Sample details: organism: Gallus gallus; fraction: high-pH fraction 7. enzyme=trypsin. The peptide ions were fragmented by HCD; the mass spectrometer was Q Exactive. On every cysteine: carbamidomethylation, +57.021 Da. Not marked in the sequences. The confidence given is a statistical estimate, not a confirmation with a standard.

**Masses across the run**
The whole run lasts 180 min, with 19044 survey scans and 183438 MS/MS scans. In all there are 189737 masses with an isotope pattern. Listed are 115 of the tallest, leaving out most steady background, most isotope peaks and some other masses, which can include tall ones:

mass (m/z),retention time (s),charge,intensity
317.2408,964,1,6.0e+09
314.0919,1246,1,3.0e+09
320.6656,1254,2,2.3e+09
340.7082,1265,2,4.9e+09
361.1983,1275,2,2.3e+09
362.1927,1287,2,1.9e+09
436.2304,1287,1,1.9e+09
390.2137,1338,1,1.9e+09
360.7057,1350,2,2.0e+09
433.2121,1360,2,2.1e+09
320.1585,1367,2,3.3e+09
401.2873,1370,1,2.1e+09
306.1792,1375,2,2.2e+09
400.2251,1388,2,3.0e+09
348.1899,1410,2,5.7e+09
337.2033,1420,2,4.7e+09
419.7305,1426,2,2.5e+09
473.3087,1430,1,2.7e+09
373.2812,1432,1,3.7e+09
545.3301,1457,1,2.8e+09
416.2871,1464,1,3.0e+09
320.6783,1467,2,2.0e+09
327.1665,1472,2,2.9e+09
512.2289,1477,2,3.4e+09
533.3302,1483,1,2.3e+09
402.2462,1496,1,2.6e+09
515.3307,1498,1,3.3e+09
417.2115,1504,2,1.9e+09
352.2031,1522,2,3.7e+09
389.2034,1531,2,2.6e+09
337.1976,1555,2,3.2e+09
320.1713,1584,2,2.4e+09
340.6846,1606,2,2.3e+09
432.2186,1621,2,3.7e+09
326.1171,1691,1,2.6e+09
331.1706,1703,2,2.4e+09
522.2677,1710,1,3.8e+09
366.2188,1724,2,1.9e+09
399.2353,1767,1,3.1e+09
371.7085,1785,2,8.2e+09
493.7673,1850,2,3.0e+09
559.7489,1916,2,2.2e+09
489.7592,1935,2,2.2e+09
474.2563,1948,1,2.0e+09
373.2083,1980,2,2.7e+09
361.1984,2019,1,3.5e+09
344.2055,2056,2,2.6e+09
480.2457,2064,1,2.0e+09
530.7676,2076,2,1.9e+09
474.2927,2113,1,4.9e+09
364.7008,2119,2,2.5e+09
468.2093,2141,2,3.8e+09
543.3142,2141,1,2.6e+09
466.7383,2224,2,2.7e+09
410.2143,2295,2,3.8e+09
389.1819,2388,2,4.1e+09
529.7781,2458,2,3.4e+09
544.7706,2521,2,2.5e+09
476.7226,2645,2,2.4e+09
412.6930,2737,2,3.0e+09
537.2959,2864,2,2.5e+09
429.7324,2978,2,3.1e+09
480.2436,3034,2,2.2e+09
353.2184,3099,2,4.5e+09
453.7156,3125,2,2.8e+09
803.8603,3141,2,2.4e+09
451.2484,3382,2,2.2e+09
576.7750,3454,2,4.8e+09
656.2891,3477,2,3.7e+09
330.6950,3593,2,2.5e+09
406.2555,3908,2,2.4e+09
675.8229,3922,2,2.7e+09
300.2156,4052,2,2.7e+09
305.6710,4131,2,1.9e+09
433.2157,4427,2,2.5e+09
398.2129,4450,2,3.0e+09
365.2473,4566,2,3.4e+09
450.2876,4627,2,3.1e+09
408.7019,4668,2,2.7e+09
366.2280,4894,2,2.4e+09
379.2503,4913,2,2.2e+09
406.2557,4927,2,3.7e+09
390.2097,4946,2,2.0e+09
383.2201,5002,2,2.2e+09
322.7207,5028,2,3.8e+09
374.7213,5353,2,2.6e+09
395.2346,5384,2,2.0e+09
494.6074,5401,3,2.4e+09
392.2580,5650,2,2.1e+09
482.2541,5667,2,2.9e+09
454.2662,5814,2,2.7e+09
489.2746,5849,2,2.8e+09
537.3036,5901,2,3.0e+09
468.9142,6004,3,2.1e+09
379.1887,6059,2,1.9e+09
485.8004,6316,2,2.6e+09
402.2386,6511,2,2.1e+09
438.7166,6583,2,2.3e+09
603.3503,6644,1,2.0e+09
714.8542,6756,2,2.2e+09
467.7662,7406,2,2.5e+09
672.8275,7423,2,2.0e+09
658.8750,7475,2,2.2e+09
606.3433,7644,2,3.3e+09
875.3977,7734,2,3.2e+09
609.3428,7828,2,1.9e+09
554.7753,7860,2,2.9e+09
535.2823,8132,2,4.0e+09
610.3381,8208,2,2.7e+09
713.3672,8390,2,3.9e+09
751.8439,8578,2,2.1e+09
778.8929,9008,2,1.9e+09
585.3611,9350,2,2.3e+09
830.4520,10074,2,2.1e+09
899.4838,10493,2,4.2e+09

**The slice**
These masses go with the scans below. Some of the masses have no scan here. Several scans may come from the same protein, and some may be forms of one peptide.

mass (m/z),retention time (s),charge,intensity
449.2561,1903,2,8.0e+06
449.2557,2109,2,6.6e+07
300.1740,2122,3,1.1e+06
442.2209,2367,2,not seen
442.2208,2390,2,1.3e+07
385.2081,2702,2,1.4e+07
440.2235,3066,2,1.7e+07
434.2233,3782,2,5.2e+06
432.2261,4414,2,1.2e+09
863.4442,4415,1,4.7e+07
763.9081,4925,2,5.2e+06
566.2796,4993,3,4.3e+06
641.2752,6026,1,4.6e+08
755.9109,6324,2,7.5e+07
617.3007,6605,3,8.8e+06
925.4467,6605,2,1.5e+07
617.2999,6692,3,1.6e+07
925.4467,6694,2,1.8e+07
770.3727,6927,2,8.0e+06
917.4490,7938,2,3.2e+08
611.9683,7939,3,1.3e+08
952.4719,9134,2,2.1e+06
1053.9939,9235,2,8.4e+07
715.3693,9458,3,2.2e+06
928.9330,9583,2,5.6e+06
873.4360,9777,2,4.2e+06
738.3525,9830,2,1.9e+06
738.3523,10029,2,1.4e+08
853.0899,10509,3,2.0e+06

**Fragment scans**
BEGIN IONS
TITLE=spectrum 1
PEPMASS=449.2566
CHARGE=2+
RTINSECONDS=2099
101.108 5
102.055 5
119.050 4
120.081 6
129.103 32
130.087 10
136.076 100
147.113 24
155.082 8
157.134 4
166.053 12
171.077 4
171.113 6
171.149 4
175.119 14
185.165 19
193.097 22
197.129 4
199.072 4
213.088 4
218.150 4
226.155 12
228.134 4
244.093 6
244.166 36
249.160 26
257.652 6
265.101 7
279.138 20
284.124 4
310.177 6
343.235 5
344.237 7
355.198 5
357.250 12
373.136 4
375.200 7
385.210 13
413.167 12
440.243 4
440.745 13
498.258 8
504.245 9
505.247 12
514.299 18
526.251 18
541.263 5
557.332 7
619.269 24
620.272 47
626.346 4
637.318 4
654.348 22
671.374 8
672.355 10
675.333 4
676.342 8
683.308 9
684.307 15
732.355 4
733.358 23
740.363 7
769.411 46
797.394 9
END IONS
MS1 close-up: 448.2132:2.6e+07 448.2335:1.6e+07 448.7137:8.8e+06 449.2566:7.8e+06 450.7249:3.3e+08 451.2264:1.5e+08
Marked peaks:
y1 +K	147.113
y2 +P	244.166
y3 +L	357.250
y5 +AE	557.332
y6 +D	672.355
y7 +P	769.411
y7^2	385.210
b2 +KP	226.155
b5 +DAE	541.263
b6 +L	654.348
y1-18	129.103
y1-17	130.087
b6-17	637.318
a1	101.108
parent-17^2	440.745
internal PDA	284.124
internal PDAE	413.167
internal PDAEL	526.251
imm E	102.055
Rank 1: KPDAELPK (confidence 99%)
Protein: ATP-dependent 6-phosphofructokinase (PFKP, A0A8V0XHN0)

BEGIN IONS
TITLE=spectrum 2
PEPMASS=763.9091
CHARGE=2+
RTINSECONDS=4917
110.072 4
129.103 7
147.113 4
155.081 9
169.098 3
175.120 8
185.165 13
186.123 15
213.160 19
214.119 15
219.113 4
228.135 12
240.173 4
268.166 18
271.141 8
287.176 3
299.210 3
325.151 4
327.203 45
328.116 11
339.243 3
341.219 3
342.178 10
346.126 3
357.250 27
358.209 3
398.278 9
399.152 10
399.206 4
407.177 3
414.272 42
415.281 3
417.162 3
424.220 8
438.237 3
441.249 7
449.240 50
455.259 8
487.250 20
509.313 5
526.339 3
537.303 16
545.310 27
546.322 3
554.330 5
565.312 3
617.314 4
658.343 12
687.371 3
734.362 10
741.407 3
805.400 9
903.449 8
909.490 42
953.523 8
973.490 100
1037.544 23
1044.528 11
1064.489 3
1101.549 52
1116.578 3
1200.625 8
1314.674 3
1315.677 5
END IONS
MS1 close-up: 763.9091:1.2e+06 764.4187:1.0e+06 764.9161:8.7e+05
Marked peaks:
y1 +R	175.120
y7	734.362
y8 +A	805.400
y10 +PA	973.490
y10^2	487.250
y11 +A	1044.528
y12 +G	1101.549
y13 +V	1200.625
y14 +N	1314.674
b2 +VL	213.160
b3 +N	327.203
b6 +VGA	554.330
y8-64	741.407
y10-64	909.490
y12-64	1037.544
b6-17	537.303
a2	185.165
a3	299.210
a6	526.339
internal AP	169.098
internal NV-28	186.123
internal NV	214.119
internal LN	228.135
internal NVG	271.141
internal NVGA	342.178
y14+i	1315.677
Rank 1: VLNVGAPAAGM[Oxidation]NAAVR (confidence 70%); else VINVGAPAAGM[Oxidation]NAAVR (confidence 30%)
Mass alone cannot separate the I and L versions.
Protein: ATP-dependent 6-phosphofructokinase (PFKP, A0A8V0XHN0)

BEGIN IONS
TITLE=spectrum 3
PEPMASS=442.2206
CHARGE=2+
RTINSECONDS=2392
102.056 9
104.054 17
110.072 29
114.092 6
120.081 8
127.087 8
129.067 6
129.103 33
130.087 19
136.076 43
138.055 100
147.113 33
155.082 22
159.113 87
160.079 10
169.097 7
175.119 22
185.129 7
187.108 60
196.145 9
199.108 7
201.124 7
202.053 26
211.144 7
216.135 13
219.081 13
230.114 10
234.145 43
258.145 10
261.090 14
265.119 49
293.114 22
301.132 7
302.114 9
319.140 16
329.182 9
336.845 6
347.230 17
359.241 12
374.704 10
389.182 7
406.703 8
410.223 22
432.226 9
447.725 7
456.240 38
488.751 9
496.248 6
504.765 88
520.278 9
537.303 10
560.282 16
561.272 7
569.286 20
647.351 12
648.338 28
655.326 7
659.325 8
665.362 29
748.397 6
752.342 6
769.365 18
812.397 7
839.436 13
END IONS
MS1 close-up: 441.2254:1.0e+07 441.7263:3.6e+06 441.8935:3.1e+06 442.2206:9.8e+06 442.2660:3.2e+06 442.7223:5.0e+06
Marked peaks:
y1 +K	147.113
y2 +S	234.145
y3 +I	347.230
y4 +W[Trp->Kynurenin]	537.303
y5 +Q	665.362
y6 +M[Oxidation]	812.397
y6^2	406.703
b2 +AM[Oxidation]	219.081
y1-18	129.103
y1-17	130.087
y2-18	216.135
y4-17	520.278
y5-18	647.351
y5-17	648.338
y6-64	748.397
y6-64^2	374.704
b2-64	155.082
a3	319.140
parent-64^2	410.223
internal QW[Trp->Kynurenin]I	432.226
imm M	104.054
Rank 1: AM[Oxidation]QW[Trp->Kynurenin]ISK (confidence 90%)
Protein: ATP-dependent 6-phosphofructokinase (PFKP, A0A8V0XHN0)

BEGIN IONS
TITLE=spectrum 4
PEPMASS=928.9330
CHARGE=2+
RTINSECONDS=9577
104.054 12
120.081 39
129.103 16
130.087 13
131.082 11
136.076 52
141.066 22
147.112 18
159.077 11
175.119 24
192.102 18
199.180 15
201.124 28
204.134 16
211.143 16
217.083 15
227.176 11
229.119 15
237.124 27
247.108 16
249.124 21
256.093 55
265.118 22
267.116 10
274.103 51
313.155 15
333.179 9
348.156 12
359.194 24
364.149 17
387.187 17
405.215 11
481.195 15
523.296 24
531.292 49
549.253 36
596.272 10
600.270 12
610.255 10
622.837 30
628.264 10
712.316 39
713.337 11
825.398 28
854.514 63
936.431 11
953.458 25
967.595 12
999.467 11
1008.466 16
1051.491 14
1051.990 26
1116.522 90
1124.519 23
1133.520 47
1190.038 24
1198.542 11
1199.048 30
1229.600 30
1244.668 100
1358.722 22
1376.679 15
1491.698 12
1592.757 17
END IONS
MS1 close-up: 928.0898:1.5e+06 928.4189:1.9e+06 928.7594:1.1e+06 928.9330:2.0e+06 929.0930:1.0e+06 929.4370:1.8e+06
Marked peaks:
y1 +K	147.112
y2 +G	204.134
y3 +E	333.179
y5 +SE	549.253
y6 +Y	712.316
y7 +L	825.398
y8 +Q	953.458
y9 +Y	1116.522
y10 +I	1229.600
y11 +F	1376.679
y12 +D	1491.698
y13 +T	1592.757
b2 +YT	265.118
b4 +TD	481.195
b5 +F	628.264
y1-18	129.103
y1-17	130.087
y8-17	936.431
b2-18	247.108
b3-18	348.156
b5-18	610.255
a2	237.124
a5	600.270
internal TDF	364.149
internal IYQ	405.215
imm F	120.081
imm Y	136.076
Rank 1: YTTDFIYQLYSEEGK (confidence 99%)
Protein: ATP-dependent 6-phosphofructokinase (PFKP, A0A8V0XHN0)

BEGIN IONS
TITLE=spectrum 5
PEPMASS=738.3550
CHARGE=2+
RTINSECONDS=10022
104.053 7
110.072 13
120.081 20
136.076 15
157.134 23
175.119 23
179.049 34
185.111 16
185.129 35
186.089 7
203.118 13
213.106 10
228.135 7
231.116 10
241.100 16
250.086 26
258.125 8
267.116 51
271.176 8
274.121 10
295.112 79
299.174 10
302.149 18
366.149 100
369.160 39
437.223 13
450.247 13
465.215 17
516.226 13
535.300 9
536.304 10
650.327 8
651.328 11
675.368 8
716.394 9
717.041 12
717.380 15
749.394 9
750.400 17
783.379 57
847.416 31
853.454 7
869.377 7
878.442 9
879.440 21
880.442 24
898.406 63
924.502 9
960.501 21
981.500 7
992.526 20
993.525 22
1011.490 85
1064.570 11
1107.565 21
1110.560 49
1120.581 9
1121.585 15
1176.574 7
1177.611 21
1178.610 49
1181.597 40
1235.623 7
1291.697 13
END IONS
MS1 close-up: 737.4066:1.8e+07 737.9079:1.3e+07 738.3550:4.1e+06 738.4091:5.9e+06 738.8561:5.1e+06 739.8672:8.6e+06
Marked peaks:
y1 +R	175.119
y4 +GFA	450.247
y7 +GFE	783.379
y8 +D	898.406
y9 +I	1011.490
y10 +V	1110.560
y11 +A	1181.597
b2 +M[Oxidation]F	295.112
b3 +A	366.149
b4 +V	465.215
b3-64	302.149
a2	267.116
a4	437.223
imm M	104.053
imm F	120.081
Rank 1: M[Oxidation]FAVIDGFEGFAR (confidence 99%)
Protein: ATP-dependent 6-phosphofructokinase (PFKP, A0A8V0XHN0)

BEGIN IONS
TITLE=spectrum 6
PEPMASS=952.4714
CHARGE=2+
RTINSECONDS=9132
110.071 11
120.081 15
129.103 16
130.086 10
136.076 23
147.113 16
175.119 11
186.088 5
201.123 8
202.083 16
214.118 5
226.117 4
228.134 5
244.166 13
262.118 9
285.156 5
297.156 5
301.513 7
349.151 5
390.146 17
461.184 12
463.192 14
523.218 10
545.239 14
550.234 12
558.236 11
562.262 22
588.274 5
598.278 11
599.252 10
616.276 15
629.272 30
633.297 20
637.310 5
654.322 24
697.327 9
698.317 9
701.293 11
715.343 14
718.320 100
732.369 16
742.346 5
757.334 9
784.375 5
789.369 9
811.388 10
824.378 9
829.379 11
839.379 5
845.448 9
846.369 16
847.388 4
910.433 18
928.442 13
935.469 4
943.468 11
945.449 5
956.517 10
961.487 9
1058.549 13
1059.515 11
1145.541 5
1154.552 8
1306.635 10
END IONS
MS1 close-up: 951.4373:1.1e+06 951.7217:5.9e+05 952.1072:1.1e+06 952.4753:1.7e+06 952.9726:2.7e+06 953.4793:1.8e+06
Marked peaks:
y6	550.234
y8 +PA	718.320
y9 +A	789.369
y10 +G	846.369
y11 +V	945.449
b2 +SN	202.083
b3 +F	349.151
b4 +N	463.192
b5 +V	562.262
b6 +A	633.297
b7 +V	732.369
b8 +L	845.448
b10 +NV	1058.549
y8-64	654.322
y8-17	701.293
b5-17	545.239
b6-17	616.276
b7-17	715.343
parent-18^2	943.468
internal NA	186.088
internal NV	214.118
internal GAP	226.117
internal LN	228.134
internal NF	262.118
internal NVA	285.156
internal GAPA	297.156
internal AGM[Oxidation]N	390.146
internal PAAGM[Oxidation]N	558.236
imm F	120.081
Rank 1: SNFNVAVLNVGAPAAGM[Oxidation]NAA (confidence 99%)
Protein: ATP-dependent 6-phosphofructokinase (PFKP, A0A8V0XHN0)

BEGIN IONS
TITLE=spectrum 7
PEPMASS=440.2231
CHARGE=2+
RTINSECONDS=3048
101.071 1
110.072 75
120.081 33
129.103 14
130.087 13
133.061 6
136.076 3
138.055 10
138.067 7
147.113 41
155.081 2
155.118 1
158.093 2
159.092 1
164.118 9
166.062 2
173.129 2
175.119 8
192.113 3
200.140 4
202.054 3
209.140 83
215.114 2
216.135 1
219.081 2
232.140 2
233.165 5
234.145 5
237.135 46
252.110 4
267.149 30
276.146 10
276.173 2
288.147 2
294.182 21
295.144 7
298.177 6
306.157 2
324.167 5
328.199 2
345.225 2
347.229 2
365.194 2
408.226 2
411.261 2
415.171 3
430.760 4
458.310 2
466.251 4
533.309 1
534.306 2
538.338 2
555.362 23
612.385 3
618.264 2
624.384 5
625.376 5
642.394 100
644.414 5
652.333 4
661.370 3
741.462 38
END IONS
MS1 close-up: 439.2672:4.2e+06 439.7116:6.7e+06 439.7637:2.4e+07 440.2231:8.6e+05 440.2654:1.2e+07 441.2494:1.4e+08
Compared with scan 3, the neutral mass is about 4.00 Da lighter. The peaks in common include that scan's b2, y1, y2 and y3. Shifted by that mass: scan 3's y4 to 533.309, y5 to 661.370.
Marked peaks:
y1 +K	147.113
y2 +S	234.145
y3 +I	347.229
y4 +W	533.309
y5 +Q	661.370
b2 +AM[Oxidation]	219.081
y1-18	129.103
y1-17	130.087
y2-18	216.135
b2-64	155.081
parent-64^2	408.226
imm Q	101.071
imm W	159.092
Rank 1: AM[Oxidation]QWISK (confidence 90%)
Protein: ATP-dependent 6-phosphofructokinase (PFKP, A0A8V0XHN0)

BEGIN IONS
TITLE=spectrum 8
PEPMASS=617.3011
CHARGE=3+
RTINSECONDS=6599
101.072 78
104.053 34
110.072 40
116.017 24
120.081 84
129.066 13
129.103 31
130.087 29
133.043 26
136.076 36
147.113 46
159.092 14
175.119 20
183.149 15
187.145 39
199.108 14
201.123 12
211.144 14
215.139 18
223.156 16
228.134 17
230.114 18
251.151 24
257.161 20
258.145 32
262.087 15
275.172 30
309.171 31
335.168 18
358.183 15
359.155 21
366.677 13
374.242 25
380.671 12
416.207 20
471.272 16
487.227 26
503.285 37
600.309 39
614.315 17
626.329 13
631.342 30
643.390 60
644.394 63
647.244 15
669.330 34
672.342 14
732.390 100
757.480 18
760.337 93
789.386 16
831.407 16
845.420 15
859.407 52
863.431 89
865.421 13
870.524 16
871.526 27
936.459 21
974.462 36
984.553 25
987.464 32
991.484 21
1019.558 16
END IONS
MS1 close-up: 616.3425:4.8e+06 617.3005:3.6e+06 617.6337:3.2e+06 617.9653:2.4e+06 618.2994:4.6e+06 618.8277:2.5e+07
Marked peaks:
y1 +K	147.113
y2 +Q	275.172
y3 +V	374.242
y4 +E	503.285
y5 +Q	631.342
y6 +T	732.390
y7 +M	863.431
y8 +Q	991.484
b2 +LP	211.144
b5 +LM[Oxidation]E	600.309
b6 +C	760.337
b7 +V	859.407
b8 +Q	987.464
y1-18	129.103
y1-17	130.087
y2-18	257.161
y2-17	258.145
y5-17	614.315
y6-17^2	358.183
y7-18	845.420
y8-17	974.462
a2	183.149
a7	831.407
internal VQ	228.134
internal TQ	230.114
internal TQE	359.155
internal PLM[Oxidation]E	487.227
imm Q	101.072
imm M	104.053
imm C(cam)	133.043
Rank 1: LPLM[Oxidation]ECVQMTQEVQK (confidence 98%)
Protein: ATP-dependent 6-phosphofructokinase (PFKP, A0A8V0XHN0)

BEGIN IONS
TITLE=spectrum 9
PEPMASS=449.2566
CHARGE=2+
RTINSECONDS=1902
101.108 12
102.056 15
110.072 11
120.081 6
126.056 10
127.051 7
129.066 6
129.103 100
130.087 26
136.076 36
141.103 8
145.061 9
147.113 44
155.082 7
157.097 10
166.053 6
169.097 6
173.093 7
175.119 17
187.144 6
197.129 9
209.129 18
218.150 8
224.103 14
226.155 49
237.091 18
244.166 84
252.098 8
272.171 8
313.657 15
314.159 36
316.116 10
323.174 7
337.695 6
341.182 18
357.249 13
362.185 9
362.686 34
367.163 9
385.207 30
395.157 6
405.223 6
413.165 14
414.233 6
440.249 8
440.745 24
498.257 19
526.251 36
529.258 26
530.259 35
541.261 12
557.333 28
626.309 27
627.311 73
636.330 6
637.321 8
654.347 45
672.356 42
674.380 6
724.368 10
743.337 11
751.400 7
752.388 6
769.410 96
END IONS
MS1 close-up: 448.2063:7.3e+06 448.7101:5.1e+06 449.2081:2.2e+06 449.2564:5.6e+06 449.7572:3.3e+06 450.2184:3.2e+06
The same precursor as scan 1, but 3 min earlier. The peaks in common include that scan's b6, y1, y2, y3, y5, y6, y7 and y7^2.
Marked peaks:
y1 +K	147.113
y2 +P	244.166
y3 +L	357.249
y5 +AE	557.333
y6 +D	672.356
y7 +P	769.410
y7^2	385.207
b2 +KP	226.155
b3 +D	341.182
b5 +AE	541.261
b6 +L	654.347
b7 +P	751.400
y1-18	129.103
y1-17	130.087
y7-17	752.388
b2-17	209.129
b3-18	323.174
b6-18	636.330
b6-17	637.321
a1	101.108
parent-18^2	440.249
parent-17^2	440.745
internal DAE	316.116
internal PDAE	413.165
internal PDAEL	526.251
imm E	102.056
Rank 1: KPDAELPK (confidence 99%)
Protein: ATP-dependent 6-phosphofructokinase (PFKP, A0A8V0XHN0)

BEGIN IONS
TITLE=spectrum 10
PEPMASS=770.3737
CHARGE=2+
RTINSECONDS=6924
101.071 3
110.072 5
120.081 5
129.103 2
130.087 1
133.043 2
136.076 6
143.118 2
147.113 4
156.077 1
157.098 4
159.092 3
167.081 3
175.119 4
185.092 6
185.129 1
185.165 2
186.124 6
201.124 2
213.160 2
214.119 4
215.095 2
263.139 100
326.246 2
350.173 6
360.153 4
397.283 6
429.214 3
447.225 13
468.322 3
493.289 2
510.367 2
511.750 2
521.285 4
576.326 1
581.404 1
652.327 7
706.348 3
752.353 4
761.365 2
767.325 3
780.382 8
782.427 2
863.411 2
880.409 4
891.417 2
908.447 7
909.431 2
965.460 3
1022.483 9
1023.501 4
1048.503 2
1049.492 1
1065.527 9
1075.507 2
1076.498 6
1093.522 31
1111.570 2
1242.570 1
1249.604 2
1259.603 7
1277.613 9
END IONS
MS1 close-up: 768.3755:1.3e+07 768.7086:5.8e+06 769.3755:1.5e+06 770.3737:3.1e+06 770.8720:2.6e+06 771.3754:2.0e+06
Marked peaks:
y2 +PF	263.139
y3 +S	350.173
y4 +P	447.225
b2 +NV	214.119
b5 +LGH	521.285
b6 +M	652.327
b7 +Q	780.382
b8 +Q	908.447
b9 +G	965.460
b10 +G	1022.483
b10^2	511.750
b11 +A	1093.522
b13 +PS	1277.613
y4-18	429.214
b8-17	891.417
b11-18	1075.507
b11-17	1076.498
b13-18	1259.603
a2	186.124
a5	493.289
a11	1065.527
parent-18^2	761.365
internal PS-28	157.098
internal PS-18	167.081
internal PS	185.092
internal VL-28	185.165
internal VL	213.160
imm Q	101.071
imm H	110.072
imm F	120.081
Rank 1: NVLGHMQQGGAPSPF (confidence 99%)
Protein: ATP-dependent 6-phosphofructokinase (PFKP, A0A8V0XHN0)

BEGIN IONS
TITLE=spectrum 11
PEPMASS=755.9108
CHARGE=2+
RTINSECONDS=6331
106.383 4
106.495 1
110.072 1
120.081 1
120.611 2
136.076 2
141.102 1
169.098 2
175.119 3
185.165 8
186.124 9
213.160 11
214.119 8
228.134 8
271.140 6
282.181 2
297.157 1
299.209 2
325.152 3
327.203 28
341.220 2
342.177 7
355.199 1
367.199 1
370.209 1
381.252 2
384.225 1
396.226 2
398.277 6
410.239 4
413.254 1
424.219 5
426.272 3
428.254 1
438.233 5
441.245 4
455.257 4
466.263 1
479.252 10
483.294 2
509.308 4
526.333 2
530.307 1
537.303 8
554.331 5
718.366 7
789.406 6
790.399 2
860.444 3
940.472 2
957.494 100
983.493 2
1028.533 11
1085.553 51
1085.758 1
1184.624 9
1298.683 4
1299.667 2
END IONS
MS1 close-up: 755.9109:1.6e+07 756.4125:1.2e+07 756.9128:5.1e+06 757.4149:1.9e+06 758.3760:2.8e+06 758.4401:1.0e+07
Marked peaks:
y1 +R	175.119
y5	530.307
y7 +GM	718.366
y8 +A	789.406
y9 +A	860.444
y10 +P	957.494
y10^2	479.252
y11 +A	1028.533
y12 +G	1085.553
y13 +V	1184.624
b2 +VL	213.160
b3 +N	327.203
b4 +V	426.272
b5 +G	483.294
b6 +A	554.331
y10-17	940.472
b5-17	466.263
b6-17	537.303
a2	185.165
a3	299.209
a4	398.277
a6	526.333
internal AP-28	141.102
internal AP	169.098
internal NV-28	186.124
internal NV	214.119
internal LN	228.134
internal NVG	271.140
internal GAPA	297.157
internal NVGA	342.177
internal LNVG	384.225
Rank 1: VLNVGAPAAGMNAAVR (confidence 70%); else VINVGAPAAGMNAAVR (confidence 30%)
Mass alone cannot separate the I and L versions.
Protein: ATP-dependent 6-phosphofructokinase (PFKP, A0A8V0XHN0)

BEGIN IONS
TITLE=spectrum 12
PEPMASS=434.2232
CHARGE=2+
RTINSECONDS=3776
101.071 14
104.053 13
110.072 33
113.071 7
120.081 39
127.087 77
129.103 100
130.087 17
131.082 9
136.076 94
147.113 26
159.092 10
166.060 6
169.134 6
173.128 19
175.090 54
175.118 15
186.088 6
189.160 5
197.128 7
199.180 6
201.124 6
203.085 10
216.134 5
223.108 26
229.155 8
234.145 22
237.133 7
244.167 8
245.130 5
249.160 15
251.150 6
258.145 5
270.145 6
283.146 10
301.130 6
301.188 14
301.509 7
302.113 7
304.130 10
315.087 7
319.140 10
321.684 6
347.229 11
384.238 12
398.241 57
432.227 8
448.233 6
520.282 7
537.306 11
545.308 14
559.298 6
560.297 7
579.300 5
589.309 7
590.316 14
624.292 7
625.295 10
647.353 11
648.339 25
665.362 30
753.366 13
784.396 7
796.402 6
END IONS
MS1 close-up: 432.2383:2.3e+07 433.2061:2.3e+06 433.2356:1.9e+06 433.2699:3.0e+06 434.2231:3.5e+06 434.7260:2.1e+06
Compared with scan 3, this peptide measures about 15.99 Da lighter. The peaks in common include scan 3's y1, y2, y3, y4 and y5. Shifted by that mass: that scan's b2 to 203.085, y6 to 796.402.
Marked peaks:
y1 +K	147.113
y2 +S	234.145
y3 +I	347.229
y4 +W[Trp->Kynurenin]	537.306
y5 +Q	665.362
y6 +M	796.402
b2 +AM	203.085
y1-18	129.103
y1-17	130.087
y2-18	216.134
y4-17	520.282
y5-18	647.353
y5-17	648.339
a2	175.090
internal QW[Trp->Kynurenin]I	432.227
imm Q	101.071
imm M	104.053
imm W	159.092
Rank 1: AMQW[Trp->Kynurenin]ISK (confidence 90%)
Protein: ATP-dependent 6-phosphofructokinase (PFKP, A0A8V0XHN0)

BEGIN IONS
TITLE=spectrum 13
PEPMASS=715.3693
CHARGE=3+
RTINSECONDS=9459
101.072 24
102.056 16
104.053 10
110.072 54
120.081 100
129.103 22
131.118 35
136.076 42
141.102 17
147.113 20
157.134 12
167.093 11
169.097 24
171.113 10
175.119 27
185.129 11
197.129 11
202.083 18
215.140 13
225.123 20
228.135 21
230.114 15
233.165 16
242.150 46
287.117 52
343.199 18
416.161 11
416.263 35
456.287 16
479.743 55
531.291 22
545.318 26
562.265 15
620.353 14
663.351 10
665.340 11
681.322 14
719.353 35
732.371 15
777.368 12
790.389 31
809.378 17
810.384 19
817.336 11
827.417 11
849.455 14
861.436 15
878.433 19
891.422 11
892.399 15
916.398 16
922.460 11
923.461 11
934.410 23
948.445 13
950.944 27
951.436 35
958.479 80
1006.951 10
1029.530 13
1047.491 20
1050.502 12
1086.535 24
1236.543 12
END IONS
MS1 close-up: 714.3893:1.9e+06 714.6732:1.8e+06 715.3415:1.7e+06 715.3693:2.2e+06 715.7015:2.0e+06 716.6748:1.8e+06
Relative to scan 6, this peptide measures about 240.16 Da heavier. Shared peaks include scan 6's b2, b5 and b7. Moved by the same mass: that scan's y6 to 790.389 (y8 here), y8 to 958.479 (y10 here), y9 to 1029.530 (y11 here), y10 to 1086.535 (y12 here).
Marked peaks:
y1 +R	175.119
y4 +AAV	416.263
y5 +N[Deamidated]	531.291
y7 +GM	719.353
y8 +A	790.389
y9 +A	861.436
y10 +P	958.479
y10^2	479.743
y11 +A	1029.530
y12 +G	1086.535
b2 +SN	202.083
b5 +FNV	562.265
b7 +AV	732.371
internal VGA	228.135
internal AAV	242.150
imm M	104.053
imm F	120.081
Rank 1: SNFNVAVLNVGAPAAGMN[Deamidated]AAVR (confidence 99%)
Protein: ATP-dependent 6-phosphofructokinase (PFKP, A0A8V0XHN0)

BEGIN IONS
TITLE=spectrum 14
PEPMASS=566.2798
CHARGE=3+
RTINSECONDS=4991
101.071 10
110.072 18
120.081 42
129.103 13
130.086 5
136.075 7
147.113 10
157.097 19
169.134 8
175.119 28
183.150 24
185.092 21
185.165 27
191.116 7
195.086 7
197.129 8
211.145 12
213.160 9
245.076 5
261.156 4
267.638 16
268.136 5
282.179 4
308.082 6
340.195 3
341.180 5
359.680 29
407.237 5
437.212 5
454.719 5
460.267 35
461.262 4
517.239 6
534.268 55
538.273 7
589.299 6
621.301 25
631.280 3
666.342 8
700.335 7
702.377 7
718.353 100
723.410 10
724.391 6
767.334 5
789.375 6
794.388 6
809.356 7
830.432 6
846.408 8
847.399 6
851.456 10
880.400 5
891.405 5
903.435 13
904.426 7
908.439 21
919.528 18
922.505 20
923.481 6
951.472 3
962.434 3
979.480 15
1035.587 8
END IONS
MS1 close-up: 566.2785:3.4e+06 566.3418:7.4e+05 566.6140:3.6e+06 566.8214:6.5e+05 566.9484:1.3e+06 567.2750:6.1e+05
Marked peaks:
y1 +R	175.119
y3 +FD	437.212
y4 +P	534.268
y4^2	267.638
y5 +S	621.301
y6 +P	718.353
y6^2	359.680
y8 +GA	846.408
y9 +G	903.435
b2 +VL	213.160
b4 +GH	407.237
b5 +M	538.273
b6 +Q	666.342
b7 +Q	794.388
b9 +GG	908.439
b9^2	454.719
b10 +A	979.480
y4-17	517.239
y6-18	700.335
b9-17	891.405
a2	185.165
internal PS-28	157.097
internal PS	185.092
internal GH	195.086
imm Q	101.071
imm H	110.072
imm F	120.081
Rank 1: VLGHMQQGGAPSPFDR (confidence 99%)
Protein: ATP-dependent 6-phosphofructokinase (PFKP, A0A8V0XHN0)

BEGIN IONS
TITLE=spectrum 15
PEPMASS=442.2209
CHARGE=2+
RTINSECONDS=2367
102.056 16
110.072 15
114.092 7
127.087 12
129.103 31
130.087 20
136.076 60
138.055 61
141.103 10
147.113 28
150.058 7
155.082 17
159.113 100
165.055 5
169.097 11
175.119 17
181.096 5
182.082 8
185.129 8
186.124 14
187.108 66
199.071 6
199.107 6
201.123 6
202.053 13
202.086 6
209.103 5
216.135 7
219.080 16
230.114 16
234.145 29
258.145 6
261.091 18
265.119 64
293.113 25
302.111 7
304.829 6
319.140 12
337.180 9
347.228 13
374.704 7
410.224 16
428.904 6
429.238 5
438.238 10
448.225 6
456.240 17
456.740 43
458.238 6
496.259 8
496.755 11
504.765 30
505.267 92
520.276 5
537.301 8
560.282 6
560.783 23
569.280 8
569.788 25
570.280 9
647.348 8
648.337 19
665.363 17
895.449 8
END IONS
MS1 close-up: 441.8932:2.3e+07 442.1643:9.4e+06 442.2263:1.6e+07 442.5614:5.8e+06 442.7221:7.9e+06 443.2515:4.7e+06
The same precursor as scan 3 and at about the same time. Recurring here: scan 3's b2, y1, y2, y3, y4 and y5.
Marked peaks:
y1 +K	147.113
y2 +S	234.145
y3 +I	347.228
y4 +W[Trp->Kynurenin]	537.301
y5 +Q	665.363
b2 +AM[Oxidation]	219.080
y1-18	129.103
y1-17	130.087
y2-18	216.135
y4-17	520.276
y5-18	647.348
y5-17	648.337
b2-64	155.082
a3	319.140
parent-64^2	410.224
Rank 1: AM[Oxidation]QW[Trp->Kynurenin]ISK (confidence 90%)
Protein: ATP-dependent 6-phosphofructokinase (PFKP, A0A8V0XHN0)

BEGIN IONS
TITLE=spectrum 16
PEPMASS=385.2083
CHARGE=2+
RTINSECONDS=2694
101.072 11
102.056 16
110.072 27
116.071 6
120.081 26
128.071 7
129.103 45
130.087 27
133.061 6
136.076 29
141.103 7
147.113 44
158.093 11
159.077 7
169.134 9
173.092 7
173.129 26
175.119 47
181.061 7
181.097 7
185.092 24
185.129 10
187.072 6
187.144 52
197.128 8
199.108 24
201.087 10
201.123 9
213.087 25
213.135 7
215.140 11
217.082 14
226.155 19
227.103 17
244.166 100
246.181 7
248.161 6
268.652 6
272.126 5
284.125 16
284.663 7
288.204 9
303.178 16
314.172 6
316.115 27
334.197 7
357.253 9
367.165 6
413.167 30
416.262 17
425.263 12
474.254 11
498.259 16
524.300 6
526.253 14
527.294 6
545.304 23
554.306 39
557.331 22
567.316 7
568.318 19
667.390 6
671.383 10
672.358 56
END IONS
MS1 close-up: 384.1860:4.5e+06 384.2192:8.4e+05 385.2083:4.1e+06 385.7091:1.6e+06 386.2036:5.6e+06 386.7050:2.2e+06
Against scan 1, this peptide measures about 128.10 Da lighter. The peaks in common include scan 1's y1, y2, y3, y5 and y6. Shifted by that mass: scan 1's b5 to 413.167 (b4 here), b6 to 526.253 (b5 here).
Marked peaks:
y1 +K	147.113
y2 +P	244.166
y3 +L	357.253
y5 +AE	557.331
y6 +D	672.358
b2 +PD	213.087
b3 +A	284.125
b4 +E	413.167
b5 +L	526.253
y1-18	129.103
y1-17	130.087
y2-18	226.155
a2	185.092
a5	498.259
internal AEL	314.172
internal DAE	316.115
imm E	102.056
Rank 1: PDAELPK (confidence 99%)
Protein: ATP-dependent 6-phosphofructokinase (PFKP, A0A8V0XHN0)

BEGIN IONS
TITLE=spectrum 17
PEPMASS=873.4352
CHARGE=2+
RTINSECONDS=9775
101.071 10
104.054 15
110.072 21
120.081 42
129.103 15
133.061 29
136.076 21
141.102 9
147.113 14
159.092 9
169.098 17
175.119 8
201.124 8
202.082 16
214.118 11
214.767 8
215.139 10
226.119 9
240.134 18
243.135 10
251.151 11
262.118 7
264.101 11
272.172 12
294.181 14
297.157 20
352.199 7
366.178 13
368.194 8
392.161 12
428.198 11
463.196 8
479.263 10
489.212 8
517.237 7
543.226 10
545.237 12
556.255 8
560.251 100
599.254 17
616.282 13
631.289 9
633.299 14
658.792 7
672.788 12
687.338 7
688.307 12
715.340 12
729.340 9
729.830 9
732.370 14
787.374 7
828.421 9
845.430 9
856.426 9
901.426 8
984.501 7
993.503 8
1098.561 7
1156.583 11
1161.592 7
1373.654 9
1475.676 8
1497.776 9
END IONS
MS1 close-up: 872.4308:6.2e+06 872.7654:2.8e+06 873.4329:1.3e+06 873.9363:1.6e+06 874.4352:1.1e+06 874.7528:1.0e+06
Relative to scan 6, the neutral mass is about 158.07 Da lighter. The peaks in common include that scan's b2, b4, b6 and b7. Moved by the same mass: scan 6's y6 to 392.161 (y4 here), y8 to 560.251 (y6 here), y9 to 631.289 (y7 here), y10 to 688.307 (y8 here), y11 to 787.374 (y9 here).
Marked peaks:
y1 +N	133.061
y2 +M	264.101
y4 +AG	392.161
y6 +PA	560.251
y7 +A	631.289
y8 +G	688.307
y9 +V	787.374
y10 +N	901.426
b2 +SN	202.082
b4 +FN	463.196
b6 +VA	633.299
b7 +V	732.370
y6-17	543.226
b5-17	545.237
b6-17	616.282
b7-17	715.340
b8-17	828.421
b11-17	1098.561
internal AP-28	141.102
internal AP	169.098
internal NV	214.118
internal GAP	226.119
internal APA	240.134
internal NF	262.118
internal GAPA	297.157
internal PAAGM	428.198
imm M	104.054
imm F	120.081
Rank 1: SNFNVAVLNVGAPAAGMN (confidence 98%)
Protein: ATP-dependent 6-phosphofructokinase (PFKP, A0A8V0XHN0)

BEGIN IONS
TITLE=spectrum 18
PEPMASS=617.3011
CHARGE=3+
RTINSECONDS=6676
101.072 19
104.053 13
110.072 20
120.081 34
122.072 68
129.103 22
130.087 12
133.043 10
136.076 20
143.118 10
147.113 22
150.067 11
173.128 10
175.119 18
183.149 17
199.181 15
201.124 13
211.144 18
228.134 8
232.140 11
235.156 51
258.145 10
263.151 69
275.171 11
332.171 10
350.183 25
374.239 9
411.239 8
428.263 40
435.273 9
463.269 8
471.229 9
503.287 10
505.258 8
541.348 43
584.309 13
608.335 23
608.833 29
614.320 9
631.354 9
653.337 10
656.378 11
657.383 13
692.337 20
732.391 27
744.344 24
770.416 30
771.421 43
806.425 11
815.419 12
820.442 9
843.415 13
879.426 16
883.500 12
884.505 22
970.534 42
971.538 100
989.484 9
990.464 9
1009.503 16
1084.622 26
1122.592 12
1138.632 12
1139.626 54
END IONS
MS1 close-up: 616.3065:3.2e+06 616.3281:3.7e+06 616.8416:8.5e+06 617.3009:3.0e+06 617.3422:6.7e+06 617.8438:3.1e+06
Same precursor as scan 8. A modification may sit on another residue here, which would move the fragments between the two sites. Recurring here: that scan's b2, y1, y2, y3, y4 and y6.
Marked peaks:
y1 +K	147.113
y2 +Q	275.171
y3 +V	374.239
y4 +E	503.287
y6 +TQ	732.391
y7 +M[Oxidation]	879.426
b2 +LP	211.144
b5 +LME	584.309
b6 +C	744.344
b7 +V	843.415
y1-18	129.103
y1-17	130.087
y2-17	258.145
y5-17	614.320
y8-18	989.484
y8-17	990.464
a2	183.149
a7	815.419
imm Q	101.072
imm M	104.053
imm C(cam)	133.043
Rank 1: LPLMECVQM[Oxidation]TQEVQK (confidence 99%)
Protein: ATP-dependent 6-phosphofructokinase (PFKP, A0A8V0XHN0)

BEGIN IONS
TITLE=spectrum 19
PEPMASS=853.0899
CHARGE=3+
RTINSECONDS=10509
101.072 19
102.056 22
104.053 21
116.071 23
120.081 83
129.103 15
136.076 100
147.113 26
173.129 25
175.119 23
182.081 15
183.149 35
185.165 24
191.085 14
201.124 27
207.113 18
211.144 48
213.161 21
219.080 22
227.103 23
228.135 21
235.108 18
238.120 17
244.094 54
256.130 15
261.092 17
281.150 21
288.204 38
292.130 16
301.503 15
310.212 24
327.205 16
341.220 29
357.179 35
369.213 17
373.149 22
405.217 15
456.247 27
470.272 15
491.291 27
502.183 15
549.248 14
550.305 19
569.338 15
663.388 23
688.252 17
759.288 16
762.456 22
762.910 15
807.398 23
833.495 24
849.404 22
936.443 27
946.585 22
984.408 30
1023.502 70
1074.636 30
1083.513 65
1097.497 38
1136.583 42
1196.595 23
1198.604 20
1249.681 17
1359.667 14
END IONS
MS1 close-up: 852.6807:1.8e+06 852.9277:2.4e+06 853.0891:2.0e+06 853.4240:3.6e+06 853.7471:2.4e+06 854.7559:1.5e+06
Marked peaks:
y1 +R	175.119
y2 +I	288.204
y4 +FD	550.305
y6 +EQ	807.398
y7 +E	936.443
y8 +F	1083.513
y9 +I	1196.595
y10 +Y	1359.667
b14	1198.604
internal GAD	244.094
internal ALAA	327.205
imm Q	101.072
imm E	102.056
imm M	104.053
imm F	120.081
imm Y	136.076
Rank 1: LANMGALAAGADAAYIFEEQFDIR (confidence 90%)
Protein: ATP-dependent 6-phosphofructokinase (PFKP, A0A8V0XHN0)

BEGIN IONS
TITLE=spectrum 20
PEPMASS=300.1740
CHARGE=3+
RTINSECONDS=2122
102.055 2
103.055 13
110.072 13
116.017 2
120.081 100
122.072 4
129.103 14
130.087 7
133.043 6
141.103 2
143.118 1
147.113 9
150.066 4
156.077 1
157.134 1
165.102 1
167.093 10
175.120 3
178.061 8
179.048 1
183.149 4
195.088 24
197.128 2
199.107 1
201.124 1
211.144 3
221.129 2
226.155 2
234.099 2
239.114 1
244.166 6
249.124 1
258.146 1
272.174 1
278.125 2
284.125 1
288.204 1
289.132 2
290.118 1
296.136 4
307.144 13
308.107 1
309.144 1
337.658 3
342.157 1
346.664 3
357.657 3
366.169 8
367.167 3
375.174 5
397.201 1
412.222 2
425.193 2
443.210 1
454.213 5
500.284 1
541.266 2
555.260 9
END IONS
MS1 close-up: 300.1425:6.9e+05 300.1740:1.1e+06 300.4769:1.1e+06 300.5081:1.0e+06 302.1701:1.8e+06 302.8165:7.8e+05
Marked peaks:
y1 +K	147.113
y2 +P	244.166
b2 +KP	226.155
b4 +DA	412.222
b5 +E	541.266
y1-18	129.103
y1-17	130.087
imm E	102.055
Rank 1: KPDAELPK as its M+1 isotope (confidence 70%)
Protein: ATP-dependent 6-phosphofructokinase (PFKP, A0A8V0XHN0), if the peptide is right

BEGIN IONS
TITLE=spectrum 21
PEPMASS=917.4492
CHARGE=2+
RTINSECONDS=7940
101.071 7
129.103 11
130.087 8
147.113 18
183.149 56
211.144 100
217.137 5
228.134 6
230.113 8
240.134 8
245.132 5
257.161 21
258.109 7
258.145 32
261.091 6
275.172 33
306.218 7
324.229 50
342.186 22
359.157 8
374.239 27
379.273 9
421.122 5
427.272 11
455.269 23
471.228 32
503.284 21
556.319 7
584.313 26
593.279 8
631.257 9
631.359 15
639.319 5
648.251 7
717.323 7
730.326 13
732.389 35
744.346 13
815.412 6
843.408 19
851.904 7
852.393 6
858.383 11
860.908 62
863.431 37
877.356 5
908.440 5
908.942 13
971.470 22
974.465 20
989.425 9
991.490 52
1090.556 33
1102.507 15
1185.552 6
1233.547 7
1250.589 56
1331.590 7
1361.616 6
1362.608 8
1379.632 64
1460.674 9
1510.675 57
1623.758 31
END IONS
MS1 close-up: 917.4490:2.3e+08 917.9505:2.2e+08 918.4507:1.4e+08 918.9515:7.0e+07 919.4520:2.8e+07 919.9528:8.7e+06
Relative to scan 8, this peptide measures about 16.00 Da lighter. The peaks in common include that scan's b2, y1, y2, y3, y4, y6, y7 and y8. Moved by the same mass: that scan's b5 to 584.313, b6 to 744.346, b7 to 843.408, b8 to 971.470.
Marked peaks:
y1 +K	147.113
y2 +Q	275.172
y3 +V	374.239
y4 +E	503.284
y6 +TQ	732.389
y7 +M	863.431
y8 +Q	991.490
y9 +V	1090.556
y10 +C	1250.589
y11 +E	1379.632
y12 +M	1510.675
y13 +L	1623.758
y14^2 +P	860.908
b2 +LP	211.144
b3 +L	324.229
b4 +M	455.269
b5 +E	584.313
b6 +C	744.346
b7 +V	843.408
b8 +Q	971.470
b9 +M	1102.507
y1-18	129.103
y1-17	130.087
y2-18	257.161
y2-17	258.145
y8-17	974.465
y11-18	1361.616
y11-17	1362.608
y14-18^2	851.904
y14-17^2	852.393
b3-18	306.218
b10-18	1185.552
a2	183.149
a4	427.272
a5	556.319
a7	815.412
parent-18^2	908.440
parent-17^2	908.942
internal LM-28	217.137
internal VQ	228.134
internal TQ	230.113
internal LM	245.132
internal QE	258.109
internal ME	261.091
internal PLM	342.186
internal TQE	359.157
internal MEC	421.122
internal PLME	471.228
internal PLMEC	631.257
internal PLMECV	730.326
imm Q	101.071
Rank 1: LPLMECVQMTQEVQK (confidence 99%)
Protein: ATP-dependent 6-phosphofructokinase (PFKP, A0A8V0XHN0)

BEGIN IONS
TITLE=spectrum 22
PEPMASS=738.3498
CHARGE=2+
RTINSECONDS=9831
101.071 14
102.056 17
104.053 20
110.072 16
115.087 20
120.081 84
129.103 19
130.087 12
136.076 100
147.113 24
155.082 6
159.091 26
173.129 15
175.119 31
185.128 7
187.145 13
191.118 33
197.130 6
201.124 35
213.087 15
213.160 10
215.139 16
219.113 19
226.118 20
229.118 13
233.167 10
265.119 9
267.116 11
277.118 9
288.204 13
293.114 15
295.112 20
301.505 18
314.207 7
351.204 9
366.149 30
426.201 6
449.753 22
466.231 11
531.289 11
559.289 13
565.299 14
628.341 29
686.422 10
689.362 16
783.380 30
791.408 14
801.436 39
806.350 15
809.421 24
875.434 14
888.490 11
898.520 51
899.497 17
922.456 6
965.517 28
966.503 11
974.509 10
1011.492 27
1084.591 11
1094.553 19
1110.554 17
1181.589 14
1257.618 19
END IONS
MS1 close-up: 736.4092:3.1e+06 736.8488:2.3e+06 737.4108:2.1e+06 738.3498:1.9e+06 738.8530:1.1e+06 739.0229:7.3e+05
Same precursor as scan 5, but 3 min earlier. Shared peaks include that scan's b2, b3, y1, y7, y9, y10 and y11.
Marked peaks:
y1 +R	175.119
y7	783.380
y9 +ID	1011.492
y10 +V	1110.554
y11 +A	1181.589
b2 +M[Oxidation]F	295.112
b3 +A	366.149
a2	267.116
imm E	102.056
imm M	104.053
imm F	120.081
Rank 1: M[Oxidation]FAVIDGFEGFAR (confidence 90%)
Protein: ATP-dependent 6-phosphofructokinase (PFKP, A0A8V0XHN0)

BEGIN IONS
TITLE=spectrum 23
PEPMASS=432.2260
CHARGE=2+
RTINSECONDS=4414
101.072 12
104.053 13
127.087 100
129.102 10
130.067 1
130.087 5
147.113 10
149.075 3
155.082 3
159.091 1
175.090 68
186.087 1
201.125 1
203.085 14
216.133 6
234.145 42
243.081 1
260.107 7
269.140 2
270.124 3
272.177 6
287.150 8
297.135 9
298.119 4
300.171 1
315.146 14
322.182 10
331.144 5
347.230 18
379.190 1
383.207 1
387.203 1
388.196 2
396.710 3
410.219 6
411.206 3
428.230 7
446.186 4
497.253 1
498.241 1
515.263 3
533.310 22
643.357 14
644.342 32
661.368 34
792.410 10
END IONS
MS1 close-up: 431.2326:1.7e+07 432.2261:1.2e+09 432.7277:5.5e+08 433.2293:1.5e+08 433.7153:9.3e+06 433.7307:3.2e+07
Compared with scan 12, the neutral mass is about 3.99 Da lighter. The peaks in common include that scan's b2, y1, y2 and y3. Moved by the same mass: that scan's y4 to 533.310, y5 to 661.368, y6 to 792.410.
Marked peaks:
y1 +K	147.113
y2 +S	234.145
y3 +I	347.230
y4 +W	533.310
y5 +Q	661.368
y6 +M	792.410
y6^2	396.710
b2 +AM	203.085
b3 +Q	331.144
y1-18	129.102
y1-17	130.087
y2-18	216.133
y5-18	643.357
y5-17	644.342
y5-18^2	322.182
y6-17^2	388.196
a2	175.090
internal IS	201.125
internal MQ	260.107
internal WI-28	272.177
internal QW-28	287.150
internal WI	300.171
internal QW	315.146
internal WIS	387.203
internal QWI	428.230
internal MQW	446.186
internal QWIS	515.263
imm Q	101.072
imm M	104.053
imm W	159.091
Rank 1: AMQWISK (confidence 99%)
Protein: ATP-dependent 6-phosphofructokinase (PFKP, A0A8V0XHN0)

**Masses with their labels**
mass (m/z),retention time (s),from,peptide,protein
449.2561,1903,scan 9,KPDAELPK,PFKP
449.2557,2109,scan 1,KPDAELPK,PFKP
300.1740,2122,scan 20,KPDAELPK as its M+1 isotope (uncertain),"PFKP, if the peptide is right"
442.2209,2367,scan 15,AM[Oxidation]QW[Trp->Kynurenin]ISK,PFKP
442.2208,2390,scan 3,AM[Oxidation]QW[Trp->Kynurenin]ISK,PFKP
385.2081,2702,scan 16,PDAELPK,PFKP
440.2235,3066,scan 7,AM[Oxidation]QWISK,PFKP
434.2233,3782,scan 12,AMQW[Trp->Kynurenin]ISK,PFKP
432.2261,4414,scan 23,AMQWISK,PFKP
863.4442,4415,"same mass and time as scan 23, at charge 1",AMQWISK,PFKP
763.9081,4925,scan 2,VLNVGAPAAGM[Oxidation]NAAVR (I or L uncertain),PFKP
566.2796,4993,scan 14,VLGHMQQGGAPSPFDR,PFKP
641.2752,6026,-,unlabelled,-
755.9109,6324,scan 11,VLNVGAPAAGMNAAVR (I or L uncertain),PFKP
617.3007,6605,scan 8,LPLM[Oxidation]ECVQMTQEVQK,PFKP
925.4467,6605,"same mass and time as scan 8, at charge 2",LPLM[Oxidation]ECVQMTQEVQK,PFKP
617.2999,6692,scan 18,LPLMECVQM[Oxidation]TQEVQK,PFKP
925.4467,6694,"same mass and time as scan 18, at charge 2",LPLMECVQM[Oxidation]TQEVQK,PFKP
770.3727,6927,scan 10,NVLGHMQQGGAPSPF,PFKP
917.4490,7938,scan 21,LPLMECVQMTQEVQK,PFKP
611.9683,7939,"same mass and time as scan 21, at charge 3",LPLMECVQMTQEVQK,PFKP
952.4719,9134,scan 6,SNFNVAVLNVGAPAAGM[Oxidation]NAA,PFKP
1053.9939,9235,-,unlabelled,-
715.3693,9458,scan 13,SNFNVAVLNVGAPAAGMN[Deamidated]AAVR,PFKP
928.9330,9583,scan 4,YTTDFIYQLYSEEGK,PFKP
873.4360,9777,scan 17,SNFNVAVLNVGAPAAGMN,PFKP
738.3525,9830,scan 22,M[Oxidation]FAVIDGFEGFAR,PFKP
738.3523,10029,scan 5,M[Oxidation]FAVIDGFEGFAR,PFKP
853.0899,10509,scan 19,LANMGALAAGADAAYIFEEQFDIR,PFKP

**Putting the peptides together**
- Scans 1, 2, 3, 4, 5, 6, 7, 8, 9, 10, 11, 12, 13, 14, 15, 16, 17, 18, 19, 21, 22 and 23: 13 peptides of ATP-dependent 6-phosphofructokinase (PFKP, A0A8V0XHN0). These scans cover residues 346-360, 392-421, 434-446, 632-655, 687-701, 709-725 and 735-741 of its 835 residues. Scan 20 may belong here too.